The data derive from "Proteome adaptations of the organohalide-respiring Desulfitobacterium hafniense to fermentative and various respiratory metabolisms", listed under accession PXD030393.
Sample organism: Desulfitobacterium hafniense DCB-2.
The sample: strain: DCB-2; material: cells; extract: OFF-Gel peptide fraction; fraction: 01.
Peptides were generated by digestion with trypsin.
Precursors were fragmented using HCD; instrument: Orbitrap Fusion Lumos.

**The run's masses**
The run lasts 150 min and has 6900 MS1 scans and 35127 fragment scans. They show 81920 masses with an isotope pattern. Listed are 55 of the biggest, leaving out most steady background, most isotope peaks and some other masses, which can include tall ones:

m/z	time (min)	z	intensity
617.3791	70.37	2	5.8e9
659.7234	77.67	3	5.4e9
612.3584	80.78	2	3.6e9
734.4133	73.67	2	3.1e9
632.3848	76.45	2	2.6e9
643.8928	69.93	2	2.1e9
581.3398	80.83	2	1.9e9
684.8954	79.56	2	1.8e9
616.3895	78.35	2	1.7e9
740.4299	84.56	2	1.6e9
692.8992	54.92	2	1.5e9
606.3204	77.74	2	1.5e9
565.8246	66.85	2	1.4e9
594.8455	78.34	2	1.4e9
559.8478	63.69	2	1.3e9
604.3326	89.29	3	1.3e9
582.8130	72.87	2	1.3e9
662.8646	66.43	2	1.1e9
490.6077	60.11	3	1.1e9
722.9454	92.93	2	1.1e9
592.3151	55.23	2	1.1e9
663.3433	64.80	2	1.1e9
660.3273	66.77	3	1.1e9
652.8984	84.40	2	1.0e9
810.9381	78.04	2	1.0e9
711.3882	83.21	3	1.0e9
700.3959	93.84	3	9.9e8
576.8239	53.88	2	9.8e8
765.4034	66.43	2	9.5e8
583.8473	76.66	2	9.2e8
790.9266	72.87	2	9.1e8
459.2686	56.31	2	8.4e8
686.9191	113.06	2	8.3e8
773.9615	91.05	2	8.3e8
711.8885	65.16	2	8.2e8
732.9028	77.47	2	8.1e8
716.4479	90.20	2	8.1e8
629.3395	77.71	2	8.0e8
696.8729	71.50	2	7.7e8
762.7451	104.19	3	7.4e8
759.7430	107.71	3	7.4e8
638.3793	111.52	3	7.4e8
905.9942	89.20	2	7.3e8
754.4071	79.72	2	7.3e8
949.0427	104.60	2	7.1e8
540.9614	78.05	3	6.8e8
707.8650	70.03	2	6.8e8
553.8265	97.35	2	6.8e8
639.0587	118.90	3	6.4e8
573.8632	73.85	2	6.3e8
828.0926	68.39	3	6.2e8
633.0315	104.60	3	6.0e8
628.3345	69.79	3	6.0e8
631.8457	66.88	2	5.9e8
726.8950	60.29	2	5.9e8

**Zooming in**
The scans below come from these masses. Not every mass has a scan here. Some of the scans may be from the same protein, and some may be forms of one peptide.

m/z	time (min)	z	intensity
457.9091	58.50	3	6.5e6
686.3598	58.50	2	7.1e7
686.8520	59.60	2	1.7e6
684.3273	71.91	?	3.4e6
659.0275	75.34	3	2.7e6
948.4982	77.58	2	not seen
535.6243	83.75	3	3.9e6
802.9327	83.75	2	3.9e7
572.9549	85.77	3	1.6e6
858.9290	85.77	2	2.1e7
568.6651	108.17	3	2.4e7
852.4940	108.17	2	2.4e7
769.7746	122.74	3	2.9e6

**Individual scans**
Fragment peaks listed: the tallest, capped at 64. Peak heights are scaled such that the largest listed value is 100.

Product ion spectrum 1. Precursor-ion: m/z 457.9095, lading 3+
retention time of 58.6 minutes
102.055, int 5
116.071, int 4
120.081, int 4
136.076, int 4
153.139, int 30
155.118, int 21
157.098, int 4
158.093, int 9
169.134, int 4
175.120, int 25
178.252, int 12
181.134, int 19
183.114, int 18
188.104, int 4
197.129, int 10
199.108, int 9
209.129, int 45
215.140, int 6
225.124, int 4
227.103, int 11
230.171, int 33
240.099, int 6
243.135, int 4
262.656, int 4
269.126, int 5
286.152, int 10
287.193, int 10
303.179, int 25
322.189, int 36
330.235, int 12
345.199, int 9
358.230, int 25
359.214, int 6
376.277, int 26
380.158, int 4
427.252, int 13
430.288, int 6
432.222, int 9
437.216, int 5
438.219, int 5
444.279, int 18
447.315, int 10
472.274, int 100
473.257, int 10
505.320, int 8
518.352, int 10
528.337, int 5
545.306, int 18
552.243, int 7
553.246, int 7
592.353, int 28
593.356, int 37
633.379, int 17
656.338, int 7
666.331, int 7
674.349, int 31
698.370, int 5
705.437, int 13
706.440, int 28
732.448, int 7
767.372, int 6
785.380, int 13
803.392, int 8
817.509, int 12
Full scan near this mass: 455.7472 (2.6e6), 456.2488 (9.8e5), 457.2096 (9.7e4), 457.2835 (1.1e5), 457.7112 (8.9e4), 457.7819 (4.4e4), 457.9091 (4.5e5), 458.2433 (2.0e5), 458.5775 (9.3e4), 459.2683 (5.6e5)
Matched peaks:
- 102.055: imm E
- 158.093: y1-NH3+
- 175.120: y1+
- 230.171: whole tag
- 286.152: y2-NH3+
- 287.193: b1+
- 303.179: y2+
- 330.235: a2+
- 358.230: b2+
- 432.222: y3+
- 444.279: a3+
- 472.274: b3+
- 545.306: y4+
- 656.338: y5-H2O+
- 674.349: y5+
- 698.370: b5+
- 785.380: y6-H2O+
- 803.392: y6+
Ranking:
* (tmt)-GANPEELEQR | almost certain
From: D-lactate dehydrogenase (cytochrome) (Dhaf_3228, B8G1J4)

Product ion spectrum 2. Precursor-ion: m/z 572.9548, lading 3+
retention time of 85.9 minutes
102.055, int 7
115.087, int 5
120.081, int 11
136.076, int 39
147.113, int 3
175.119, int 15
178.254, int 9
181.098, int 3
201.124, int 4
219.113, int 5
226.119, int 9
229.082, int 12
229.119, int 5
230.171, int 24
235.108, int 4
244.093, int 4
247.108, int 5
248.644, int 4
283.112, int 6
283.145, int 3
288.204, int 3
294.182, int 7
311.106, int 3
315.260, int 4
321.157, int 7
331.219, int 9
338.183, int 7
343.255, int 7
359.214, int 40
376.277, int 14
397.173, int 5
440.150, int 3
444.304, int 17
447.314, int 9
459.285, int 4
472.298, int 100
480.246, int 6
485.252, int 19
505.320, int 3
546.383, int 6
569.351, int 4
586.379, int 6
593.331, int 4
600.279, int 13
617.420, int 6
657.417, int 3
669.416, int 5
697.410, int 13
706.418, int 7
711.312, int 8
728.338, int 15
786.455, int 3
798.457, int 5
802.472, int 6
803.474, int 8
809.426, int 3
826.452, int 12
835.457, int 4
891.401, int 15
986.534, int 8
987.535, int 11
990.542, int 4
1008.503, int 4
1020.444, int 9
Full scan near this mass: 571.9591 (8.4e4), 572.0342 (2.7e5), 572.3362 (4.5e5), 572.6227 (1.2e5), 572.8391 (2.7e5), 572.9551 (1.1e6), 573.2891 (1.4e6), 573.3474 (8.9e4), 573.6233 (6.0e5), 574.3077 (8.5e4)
Matched peaks:
- 102.055: imm E
- 120.081: imm F
- 136.076: imm Y
- 175.119: y1+
- 226.119: int. PQ
- 230.171: whole tag
- 244.093: int. QD
- 321.157: y2-NH3+
- 331.219: a1+
- 338.183: y2+
- 359.214: b1+
- 444.304: a2+
- 472.298: b2+
- 485.252: y3+
- 569.351: b3+
- 600.279: y4+
- 669.416: a4+
- 697.410: b4+
- 711.312: y5-NH3+
- 728.338: y5+
- 798.457: a5+
- 809.426: b5-NH3+
- 826.452: b5+
- 891.401: y6+
- 1020.444: y7+
Ranking:
* (tmt)-ELPQEYQDFYR | almost certain
From: D-lactate dehydrogenase (cytochrome) (Dhaf_3228, B8G1J4)

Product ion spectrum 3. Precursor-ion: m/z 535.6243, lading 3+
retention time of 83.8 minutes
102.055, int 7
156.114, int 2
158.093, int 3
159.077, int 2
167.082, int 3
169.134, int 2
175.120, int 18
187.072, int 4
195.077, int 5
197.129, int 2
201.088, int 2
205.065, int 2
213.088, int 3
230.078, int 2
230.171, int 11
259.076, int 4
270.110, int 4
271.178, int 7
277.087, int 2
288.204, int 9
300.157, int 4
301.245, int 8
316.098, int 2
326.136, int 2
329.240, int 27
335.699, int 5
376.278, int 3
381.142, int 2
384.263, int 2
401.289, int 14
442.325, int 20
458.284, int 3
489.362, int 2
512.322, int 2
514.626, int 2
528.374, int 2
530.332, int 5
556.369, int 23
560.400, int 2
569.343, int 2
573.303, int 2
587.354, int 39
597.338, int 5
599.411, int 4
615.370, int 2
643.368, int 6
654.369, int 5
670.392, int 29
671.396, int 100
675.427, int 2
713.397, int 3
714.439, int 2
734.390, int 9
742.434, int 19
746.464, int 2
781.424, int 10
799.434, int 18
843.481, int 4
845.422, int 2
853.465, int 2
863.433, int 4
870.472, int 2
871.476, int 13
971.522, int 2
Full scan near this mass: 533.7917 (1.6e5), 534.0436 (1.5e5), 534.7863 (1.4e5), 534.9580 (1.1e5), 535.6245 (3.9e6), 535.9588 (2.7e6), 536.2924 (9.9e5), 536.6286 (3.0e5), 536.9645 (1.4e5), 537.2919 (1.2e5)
Matched peaks:
- 102.055: imm E
- 158.093: y1-NH3+
- 159.077: int. DA-CO
- 175.120: y1+
- 187.072: int. DA
- 201.088: int. AE
- 205.065: int. M(ox)G
- 230.078: int. ND
- 230.171: whole tag
- 259.076: int. EM(ox)-H2O
- 271.178: y2-NH3+
- 277.087: int. EM(ox)
- 288.204: y2+
- 300.157: int. GEI
- 301.245: a1+
- 329.240: b1+
- 384.263: y3-NH3+
- 401.289: y3+
- 442.325: b2+
- 512.322: y4-H2O+
- 528.374: a3+
- 530.332: y4+
- 556.369: b3+
- 569.343: y5-H2O+
- 587.354: y5+
- 654.369: b4-NH3+
- 670.392: y6-CH4SO+
- 671.396: b4+
- 714.439: a5+
- 734.390: y6+
- 742.434: b5+
- 799.434: y7-CH4SO+
- 843.481: a6+
- 845.422: y7-H2O+
- 853.465: b6-H2O+
- 863.433: y7+
- 870.472: y8-CH4SO+
- 871.476: b6+
Ranking:
* (tmt)-VLNDAEM(ox)GEILR | almost certain
From: D-lactate dehydrogenase (cytochrome) (Dhaf_3228, B8G1J4)

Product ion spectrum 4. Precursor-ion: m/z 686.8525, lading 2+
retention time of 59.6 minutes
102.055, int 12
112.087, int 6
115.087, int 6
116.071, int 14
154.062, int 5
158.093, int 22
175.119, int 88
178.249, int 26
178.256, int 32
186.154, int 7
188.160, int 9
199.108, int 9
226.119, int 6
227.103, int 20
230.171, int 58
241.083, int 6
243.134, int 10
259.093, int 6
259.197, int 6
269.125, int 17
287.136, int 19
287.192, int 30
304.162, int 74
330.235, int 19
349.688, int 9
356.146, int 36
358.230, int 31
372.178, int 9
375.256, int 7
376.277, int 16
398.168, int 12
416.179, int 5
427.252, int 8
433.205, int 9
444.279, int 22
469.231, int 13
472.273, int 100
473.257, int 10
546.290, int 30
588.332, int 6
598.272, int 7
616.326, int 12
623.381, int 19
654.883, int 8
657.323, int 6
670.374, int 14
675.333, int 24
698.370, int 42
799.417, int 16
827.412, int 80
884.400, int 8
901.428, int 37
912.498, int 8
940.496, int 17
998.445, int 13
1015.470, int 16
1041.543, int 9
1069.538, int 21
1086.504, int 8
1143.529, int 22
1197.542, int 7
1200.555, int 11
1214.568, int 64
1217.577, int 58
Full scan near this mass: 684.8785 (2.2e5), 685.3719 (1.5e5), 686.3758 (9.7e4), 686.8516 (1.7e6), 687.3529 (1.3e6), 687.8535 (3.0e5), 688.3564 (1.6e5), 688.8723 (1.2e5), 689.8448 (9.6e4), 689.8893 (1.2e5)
Relative to scan 1, this peptide measures about 0.98 Da heavier. The peaks in common include scan 1's b1+, b2+, b3+, b5+ and y1+. Shifted by that mass: scan 1's y2+ to 304.162, y3+ to 433.205, y4+ to 546.290, y5+ to 675.333.
Matched peaks:
- 102.055: imm E
- 112.087: imm R-NH3
- 158.093: y1-NH3+
- 175.119: y1+
- 199.108: int. PE-CO
- 227.103: int. PE
- 230.171: whole tag
- 241.083: int. EE-H2O
- 243.134: int. EL
- 259.093: int. EE
- 259.197: a1+
- 287.136: y2-NH3+
- 287.192: b1+
- 304.162: y2+
- 330.235: a2+
- 356.146: int. PEE
- 358.230: b2+
- 372.178: int. EEL
- 416.179: y3-NH3+
- 433.205: y3+
- 444.279: a3+
- 469.231: int. PEEL
- 472.273: b3+
- 546.290: y4+
- 598.272: int. PEELE
- 657.323: y5-H2O+
- 670.374: a5+
- 675.333: y5+
- 698.370: b5+
- 799.417: a6+
- 827.412: b6+
- 884.400: y7-NH3+
- 901.428: y7+
- 912.498: a7+
- 940.496: b7+
- 998.445: y8-NH3+
- 1015.470: y8+
- 1041.543: a8+
- 1069.538: b8+
- 1086.504: y9+
Ranking:
* (tmt)-GANPEELEQ(deam)R | almost certain
From: D-lactate dehydrogenase (cytochrome) (Dhaf_3228, B8G1J4)

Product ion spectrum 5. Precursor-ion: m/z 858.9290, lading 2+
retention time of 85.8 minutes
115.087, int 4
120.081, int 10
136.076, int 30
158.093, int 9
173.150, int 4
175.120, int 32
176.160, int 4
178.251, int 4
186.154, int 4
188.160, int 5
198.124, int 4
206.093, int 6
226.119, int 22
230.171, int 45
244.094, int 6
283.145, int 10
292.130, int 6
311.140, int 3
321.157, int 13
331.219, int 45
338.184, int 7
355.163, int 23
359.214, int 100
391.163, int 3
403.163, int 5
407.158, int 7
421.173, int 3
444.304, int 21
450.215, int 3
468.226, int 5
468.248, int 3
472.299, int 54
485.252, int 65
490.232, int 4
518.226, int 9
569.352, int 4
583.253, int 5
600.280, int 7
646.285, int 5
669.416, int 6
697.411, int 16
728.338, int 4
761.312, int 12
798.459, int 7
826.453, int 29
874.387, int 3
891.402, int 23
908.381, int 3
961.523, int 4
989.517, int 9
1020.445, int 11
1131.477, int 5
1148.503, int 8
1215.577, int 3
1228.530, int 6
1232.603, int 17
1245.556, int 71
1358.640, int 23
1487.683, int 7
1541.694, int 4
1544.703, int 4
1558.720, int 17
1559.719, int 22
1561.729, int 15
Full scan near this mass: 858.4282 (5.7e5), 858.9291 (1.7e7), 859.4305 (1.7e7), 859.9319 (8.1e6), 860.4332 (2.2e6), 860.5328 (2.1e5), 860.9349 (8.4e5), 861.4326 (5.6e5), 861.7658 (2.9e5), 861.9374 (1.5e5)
Same neutral mass as scan 2, at another charge and at about the same time. Recurring here: scan 2's b5+, y1+, y2+, y3+, y4+, y5+, y6+ and y7+.
Matched peaks:
- 120.081: imm F
- 136.076: imm Y
- 158.093: y1-NH3+
- 175.120: y1+
- 198.124: int. PQ-CO
- 226.119: int. PQ
- 230.171: whole tag
- 244.094: int. QD
- 283.145: int. FY-CO
- 292.130: int. YQ
- 311.140: int. FY
- 321.157: y2-NH3+
- 331.219: a1+
- 338.184: y2+
- 355.163: int. PQE
- 359.214: b1+
- 391.163: int. QDF
- 403.163: int. QEY-H2O
- 407.158: int. YQD
- 421.173: int. QEY
- 444.304: a2+
- 468.226: y3-NH3+
- 468.248: int. LPQE
- 472.299: b2+
- 485.252: y3+
- 518.226: int. PQEY
- 569.352: b3+
- 583.253: y4-NH3+
- 600.280: y4+
- 646.285: int. PQEYQ
- 669.416: a4+
- 697.411: b4+
- 728.338: y5+
- 761.312: int. PQEYQD
- 798.459: a5+
- 826.453: b5+
- 891.402: y6+
- 961.523: a6+
- 989.517: b6+
- 1020.445: y7+
- 1131.477: y8-NH3+
- 1148.503: y8+
- 1215.577: b8-NH3+
- 1228.530: y9-NH3+
- 1232.603: b8+
- 1245.556: y9+
- 1358.640: y10+
Ranking:
* (tmt)-ELPQEYQDFYR | almost certain
From: D-lactate dehydrogenase (cytochrome) (Dhaf_3228, B8G1J4)

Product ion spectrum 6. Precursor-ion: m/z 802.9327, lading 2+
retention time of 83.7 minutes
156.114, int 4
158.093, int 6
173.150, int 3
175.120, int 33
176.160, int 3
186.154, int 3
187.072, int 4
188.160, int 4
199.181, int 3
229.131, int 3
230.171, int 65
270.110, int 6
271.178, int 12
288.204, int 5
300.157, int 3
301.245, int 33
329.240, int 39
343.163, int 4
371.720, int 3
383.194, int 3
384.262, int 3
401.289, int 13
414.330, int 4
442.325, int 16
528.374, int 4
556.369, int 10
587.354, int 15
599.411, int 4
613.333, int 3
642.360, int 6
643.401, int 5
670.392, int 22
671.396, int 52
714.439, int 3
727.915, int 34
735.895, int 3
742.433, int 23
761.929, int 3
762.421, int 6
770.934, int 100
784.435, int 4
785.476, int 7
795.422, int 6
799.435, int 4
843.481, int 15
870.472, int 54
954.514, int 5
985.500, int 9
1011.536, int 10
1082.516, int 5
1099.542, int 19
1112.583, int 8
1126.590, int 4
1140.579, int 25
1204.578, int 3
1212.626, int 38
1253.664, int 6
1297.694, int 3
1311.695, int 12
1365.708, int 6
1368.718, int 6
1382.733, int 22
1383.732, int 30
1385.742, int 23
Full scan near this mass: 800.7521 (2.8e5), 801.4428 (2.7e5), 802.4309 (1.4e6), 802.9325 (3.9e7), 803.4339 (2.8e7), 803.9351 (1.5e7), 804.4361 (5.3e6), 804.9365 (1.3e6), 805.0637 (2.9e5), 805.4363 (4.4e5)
Same neutral mass as scan 3, in a different charge state and at about the same time. The peaks in common include that scan's b2+, b3+, b4+, b5+, y1+, y2+, y3+ and y5+.
Matched peaks:
- 158.093: y1-NH3+
- 175.120: y1+
- 230.171: whole tag
- 271.178: y2-NH3+
- 288.204: y2+
- 300.157: int. GEI
- 301.245: a1+
- 329.240: b1+
- 343.163: int. LND
- 384.262: y3-NH3+
- 401.289: y3+
- 414.330: a2+
- 442.325: b2+
- 528.374: a3+
- 556.369: b3+
- 587.354: y5+
- 643.401: a4+
- 670.392: y6-CH4SO+
- 671.396: b4+
- 714.439: a5+
- 742.433: b5+
- 770.934: precursor-CH4SO++
- 799.435: y7-CH4SO+
- 870.472: y8-CH4SO+
- 954.514: b7-CH4SO+
- 985.500: y9-CH4SO+
- 1011.536: b8-CH4SO+
- 1099.542: y10-CH4SO+
- 1140.579: b9-CH4SO+
- 1204.578: b9+
- 1212.626: y11-CH4SO+
- 1253.664: b10-CH4SO+
Ranking:
* (tmt)-VLNDAEM(ox)GEILR | almost certain
From: D-lactate dehydrogenase (cytochrome) (Dhaf_3228, B8G1J4)

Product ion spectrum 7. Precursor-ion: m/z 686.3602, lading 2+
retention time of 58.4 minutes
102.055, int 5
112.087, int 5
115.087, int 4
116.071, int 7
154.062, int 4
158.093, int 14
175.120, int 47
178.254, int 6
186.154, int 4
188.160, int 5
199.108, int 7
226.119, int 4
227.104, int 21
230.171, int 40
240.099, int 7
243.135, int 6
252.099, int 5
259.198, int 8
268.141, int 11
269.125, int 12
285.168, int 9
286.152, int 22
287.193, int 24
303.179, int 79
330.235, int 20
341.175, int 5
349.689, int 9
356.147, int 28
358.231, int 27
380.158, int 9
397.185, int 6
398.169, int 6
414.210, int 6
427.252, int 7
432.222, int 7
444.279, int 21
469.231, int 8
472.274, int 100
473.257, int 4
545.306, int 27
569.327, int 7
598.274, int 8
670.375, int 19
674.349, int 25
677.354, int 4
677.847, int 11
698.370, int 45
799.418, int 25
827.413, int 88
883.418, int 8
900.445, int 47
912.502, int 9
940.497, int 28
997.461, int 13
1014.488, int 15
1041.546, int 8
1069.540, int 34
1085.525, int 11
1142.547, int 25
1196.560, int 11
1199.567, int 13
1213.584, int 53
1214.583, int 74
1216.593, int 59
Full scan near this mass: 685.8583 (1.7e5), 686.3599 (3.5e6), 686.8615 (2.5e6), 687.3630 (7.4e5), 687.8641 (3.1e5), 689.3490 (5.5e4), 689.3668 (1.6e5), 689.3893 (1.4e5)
The same neutral mass as scan 1, in a different charge state and at about the same time. Shared peaks include scan 1's b2+, b3+, b5+, y1+, y2+, y3+, y4+ and y5+.
Matched peaks:
- 102.055: imm E
- 112.087: imm R-NH3
- 158.093: y1-NH3+
- 175.120: y1+
- 199.108: int. PE-CO
- 227.104: int. PE
- 230.171: whole tag
- 243.135: int. EL
- 259.198: a1+
- 285.168: y2-H2O+
- 286.152: y2-NH3+
- 287.193: b1+
- 303.179: y2+
- 330.235: a2+
- 356.147: int. PEE
- 358.231: b2+
- 414.210: y3-H2O+
- 432.222: y3+
- 444.279: a3+
- 469.231: int. PEEL
- 472.274: b3+
- 545.306: y4+
- 569.327: b4+
- 598.274: int. PEELE
- 670.375: a5+
- 674.349: y5+
- 677.354: precursor-H2O++
- 677.847: precursor-NH3++
- 698.370: b5+
- 799.418: a6+
- 827.413: b6+
- 883.418: y7-NH3+
- 900.445: y7+
- 912.502: a7+
- 940.497: b7+
- 997.461: y8-NH3+
- 1014.488: y8+
- 1041.546: a8+
- 1069.540: b8+
- 1085.525: y9+
Ranking:
* (tmt)-GANPEELEQR | almost certain
From: D-lactate dehydrogenase (cytochrome) (Dhaf_3228, B8G1J4)

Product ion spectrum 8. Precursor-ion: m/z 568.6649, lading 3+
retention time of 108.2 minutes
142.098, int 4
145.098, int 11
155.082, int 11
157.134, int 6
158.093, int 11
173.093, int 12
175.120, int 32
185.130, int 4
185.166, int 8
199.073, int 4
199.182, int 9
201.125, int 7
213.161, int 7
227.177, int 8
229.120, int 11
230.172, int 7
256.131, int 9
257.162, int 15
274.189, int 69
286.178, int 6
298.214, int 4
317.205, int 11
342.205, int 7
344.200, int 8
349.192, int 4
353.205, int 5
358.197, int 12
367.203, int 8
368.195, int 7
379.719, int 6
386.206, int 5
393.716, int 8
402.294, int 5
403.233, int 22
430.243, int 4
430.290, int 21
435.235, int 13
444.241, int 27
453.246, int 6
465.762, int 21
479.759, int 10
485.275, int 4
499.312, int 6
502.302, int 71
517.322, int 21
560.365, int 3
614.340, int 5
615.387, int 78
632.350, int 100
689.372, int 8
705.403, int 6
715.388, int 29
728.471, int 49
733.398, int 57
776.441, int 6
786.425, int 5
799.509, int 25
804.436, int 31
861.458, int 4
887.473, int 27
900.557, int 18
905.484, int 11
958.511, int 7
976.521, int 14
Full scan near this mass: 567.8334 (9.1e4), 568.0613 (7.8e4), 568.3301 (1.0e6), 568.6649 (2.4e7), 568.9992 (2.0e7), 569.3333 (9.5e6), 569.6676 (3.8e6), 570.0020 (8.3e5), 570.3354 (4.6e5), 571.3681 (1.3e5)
Matched peaks:
- 145.098: int. TA-CO
- 155.082: int. TA-H2O
- 157.134: int. AL-CO
- 158.093: y1-NH3+
- 173.093: int. TA
- 175.120: y1+
- 185.130: int. AL
- 185.166: int. LV-CO
- 199.182: int. LL-CO
- 201.125: int. LS
- 213.161: int. LV
- 227.177: int. LL
- 229.120: int. VE
- 230.172: whole tag
- 257.162: y2-NH3+
- 274.189: y2+
- 286.178: int. TAL
- 298.214: int. ALL
- 317.205: b1+
- 342.205: int. LVE
- 386.206: y3-NH3+
- 402.294: a2+
- 403.233: y3+
- 430.290: b2+
- 485.275: y4-NH3+
- 499.312: b3-H2O+
- 502.302: y4+
- 517.322: b3+
- 614.340: b4-H2O+
- 615.387: y5+
- 632.350: b4+
- 705.403: a5+
- 715.388: b5-H2O+
- 728.471: y6+
- 733.398: b5+
- 776.441: a6+
- 786.425: b6-H2O+
- 799.509: y7+
- 804.436: b6+
- 887.473: b7-H2O+
- 900.557: y8+
- 905.484: b7+
- 958.511: b8-H2O+
- 976.521: b8+
Ranking:
* (tmt)-SLSDTATALLVEVR | almost certain
From: D-lactate dehydrogenase (cytochrome) (Dhaf_3228, B8G1J4)

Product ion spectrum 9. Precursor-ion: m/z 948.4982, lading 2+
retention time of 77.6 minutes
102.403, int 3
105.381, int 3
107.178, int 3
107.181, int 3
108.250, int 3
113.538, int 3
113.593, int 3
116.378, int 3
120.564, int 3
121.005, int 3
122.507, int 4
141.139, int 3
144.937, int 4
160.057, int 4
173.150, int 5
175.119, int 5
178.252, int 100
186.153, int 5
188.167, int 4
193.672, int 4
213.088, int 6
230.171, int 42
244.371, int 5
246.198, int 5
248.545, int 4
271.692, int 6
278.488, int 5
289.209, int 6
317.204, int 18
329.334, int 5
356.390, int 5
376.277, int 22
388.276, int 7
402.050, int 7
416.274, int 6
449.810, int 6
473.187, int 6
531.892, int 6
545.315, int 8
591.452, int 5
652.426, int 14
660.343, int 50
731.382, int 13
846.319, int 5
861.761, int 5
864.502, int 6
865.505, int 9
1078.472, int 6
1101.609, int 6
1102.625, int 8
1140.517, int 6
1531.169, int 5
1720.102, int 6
Matched peaks:
- 230.171: whole tag
- 289.209: a1+
- 317.204: b1+
- 376.277: y1+
- 388.276: a2+
- 416.274: b2+
- 545.315: b3+
- 652.426: y3+
- 660.343: b4+
- 731.382: b5+
- 864.502: y5+
Ranking:
* (tmt)-SVEDAPGM(ox)PDYLK(tmt) | highly likely
From: D-lactate dehydrogenase (cytochrome) (Dhaf_3228, B8G1J4)

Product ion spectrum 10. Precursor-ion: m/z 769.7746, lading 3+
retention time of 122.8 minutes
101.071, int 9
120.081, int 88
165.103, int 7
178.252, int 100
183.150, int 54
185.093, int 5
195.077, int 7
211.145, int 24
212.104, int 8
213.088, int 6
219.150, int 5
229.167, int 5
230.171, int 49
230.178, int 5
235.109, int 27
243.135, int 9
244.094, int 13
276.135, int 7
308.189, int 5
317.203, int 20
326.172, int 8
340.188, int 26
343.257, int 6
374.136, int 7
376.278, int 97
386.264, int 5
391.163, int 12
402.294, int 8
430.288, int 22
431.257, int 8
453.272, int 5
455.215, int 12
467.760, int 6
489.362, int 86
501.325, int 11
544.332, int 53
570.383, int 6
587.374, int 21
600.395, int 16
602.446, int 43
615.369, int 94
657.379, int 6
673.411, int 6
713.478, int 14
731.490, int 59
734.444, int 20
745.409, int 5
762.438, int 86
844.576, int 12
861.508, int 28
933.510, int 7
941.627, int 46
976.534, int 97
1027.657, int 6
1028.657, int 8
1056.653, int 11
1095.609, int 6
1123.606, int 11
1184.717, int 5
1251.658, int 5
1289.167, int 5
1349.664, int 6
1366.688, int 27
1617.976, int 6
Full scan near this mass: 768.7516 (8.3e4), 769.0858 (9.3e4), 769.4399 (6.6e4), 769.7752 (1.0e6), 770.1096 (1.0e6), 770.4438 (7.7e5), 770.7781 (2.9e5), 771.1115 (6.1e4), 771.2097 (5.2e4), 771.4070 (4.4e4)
Matched peaks:
- 101.071: imm Q
- 120.081: imm F
- 183.150: int. PI-CO
- 185.093: int. DP-CO
- 211.145: int. PI
- 213.088: int. DP
- 230.171: whole tag
- 243.135: int. IE
- 244.094: int. QD
- 276.135: int. FQ
- 317.203: b1+
- 326.172: int. DPI
- 340.188: int. PIE
- 376.278: y1+
- 391.163: int. DFQ
- 402.294: a2+
- 430.288: b2+
- 453.272: int. PIEI
- 455.215: int. DPIE
- 489.362: y2+
- 544.332: b3+
- 587.374: a4+
- 602.446: y3+
- 615.369: b4+
- 713.478: y4-H2O+
- 731.490: y4+
- 734.444: a5+
- 745.409: b5-NH3+
- 762.438: b5+
- 844.576: y5+
- 861.508: b6+
- 941.627: y6+
- 976.534: b7+
- 1056.653: y7+
- 1095.609: a8+
- 1123.606: b8+
- 1184.717: y8+
- 1251.658: b9+
- 1349.664: b10-NH3+
- 1366.688: b10+
Ranking:
* (tmt)-SINAFVDFQDPIEIIK(tmt) | almost certain
From: D-lactate dehydrogenase (cytochrome) (Dhaf_3228, B8G1J4)

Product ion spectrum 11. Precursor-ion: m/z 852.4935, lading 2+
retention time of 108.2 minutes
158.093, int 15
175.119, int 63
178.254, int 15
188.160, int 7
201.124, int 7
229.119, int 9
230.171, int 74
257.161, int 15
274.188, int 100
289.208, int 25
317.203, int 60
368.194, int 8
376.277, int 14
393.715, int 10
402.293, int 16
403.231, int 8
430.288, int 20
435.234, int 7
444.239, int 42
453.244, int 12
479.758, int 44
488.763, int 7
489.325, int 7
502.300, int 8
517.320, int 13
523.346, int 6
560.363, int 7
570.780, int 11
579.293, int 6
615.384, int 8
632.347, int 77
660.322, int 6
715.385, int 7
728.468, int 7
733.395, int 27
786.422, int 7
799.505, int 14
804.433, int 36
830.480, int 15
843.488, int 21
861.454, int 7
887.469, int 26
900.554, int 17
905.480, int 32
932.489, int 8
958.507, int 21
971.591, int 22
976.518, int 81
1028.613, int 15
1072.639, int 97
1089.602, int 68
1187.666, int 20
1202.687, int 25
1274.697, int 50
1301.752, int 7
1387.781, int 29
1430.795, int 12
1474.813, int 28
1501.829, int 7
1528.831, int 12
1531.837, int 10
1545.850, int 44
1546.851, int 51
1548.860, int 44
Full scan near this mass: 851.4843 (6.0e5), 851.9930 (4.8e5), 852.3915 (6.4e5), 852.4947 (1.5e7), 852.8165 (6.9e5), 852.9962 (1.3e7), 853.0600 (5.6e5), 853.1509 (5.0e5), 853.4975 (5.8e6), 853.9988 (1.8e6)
Same neutral mass as scan 8, in a different charge state and at about the same time. The peaks in common include scan 8's y1+, y2+, y3+, y4+, y5+, y6+, y7+ and y8+.
Matched peaks:
- 158.093: y1-NH3+
- 175.119: y1+
- 201.124: int. LS
- 229.119: int. VE
- 230.171: whole tag
- 257.161: y2-NH3+
- 274.188: y2+
- 289.208: a1+
- 317.203: b1+
- 402.293: a2+
- 403.231: y3+
- 430.288: b2+
- 489.325: a3+
- 502.300: y4+
- 517.320: b3+
- 615.384: y5+
- 632.347: b4+
- 715.385: b5-H2O+
- 728.468: y6+
- 733.395: b5+
- 786.422: b6-H2O+
- 799.505: y7+
- 804.433: b6+
- 843.488: precursor-H2O++
- 887.469: b7-H2O+
- 900.554: y8+
- 905.480: b7+
- 958.507: b8-H2O+
- 971.591: y9+
- 976.518: b8+
- 1072.639: y10+
- 1089.602: b9+
- 1187.666: y11+
- 1202.687: b10+
- 1274.697: y12+
- 1301.752: b11+
- 1387.781: y13+
- 1430.795: b12+
Ranking:
* (tmt)-SLSDTATALLVEVR | almost certain
From: D-lactate dehydrogenase (cytochrome) (Dhaf_3228, B8G1J4)

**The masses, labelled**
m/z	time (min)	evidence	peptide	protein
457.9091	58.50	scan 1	(tmt)-GANPEELEQR	D-lactate dehydrogenase (cytochrome) (B8G1J4)
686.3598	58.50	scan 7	(tmt)-GANPEELEQR	D-lactate dehydrogenase (cytochrome) (B8G1J4)
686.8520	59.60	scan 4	(tmt)-GANPEELEQ(deam)R	D-lactate dehydrogenase (cytochrome) (B8G1J4)
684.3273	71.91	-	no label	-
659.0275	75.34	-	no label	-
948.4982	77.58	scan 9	(tmt)-SVEDAPGM(ox)PDYLK(tmt)	D-lactate dehydrogenase (cytochrome) (B8G1J4)
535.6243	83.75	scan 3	(tmt)-VLNDAEM(ox)GEILR	D-lactate dehydrogenase (cytochrome) (B8G1J4)
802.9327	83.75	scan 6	(tmt)-VLNDAEM(ox)GEILR	D-lactate dehydrogenase (cytochrome) (B8G1J4)
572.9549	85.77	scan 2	(tmt)-ELPQEYQDFYR	D-lactate dehydrogenase (cytochrome) (B8G1J4)
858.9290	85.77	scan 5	(tmt)-ELPQEYQDFYR	D-lactate dehydrogenase (cytochrome) (B8G1J4)
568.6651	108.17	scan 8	(tmt)-SLSDTATALLVEVR	D-lactate dehydrogenase (cytochrome) (B8G1J4)
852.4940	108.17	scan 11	(tmt)-SLSDTATALLVEVR	D-lactate dehydrogenase (cytochrome) (B8G1J4)
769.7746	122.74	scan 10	(tmt)-SINAFVDFQDPIEIIK(tmt)	D-lactate dehydrogenase (cytochrome) (B8G1J4)

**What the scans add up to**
- Scans 1, 2, 3, 4, 5, 6, 7, 8, 9, 10 and 11: 6 peptides of D-lactate dehydrogenase (cytochrome) (Dhaf_3228, B8G1J4). These scans cover residues 32-42, 80-91, 260-275 and 340-376 of its 978 residues.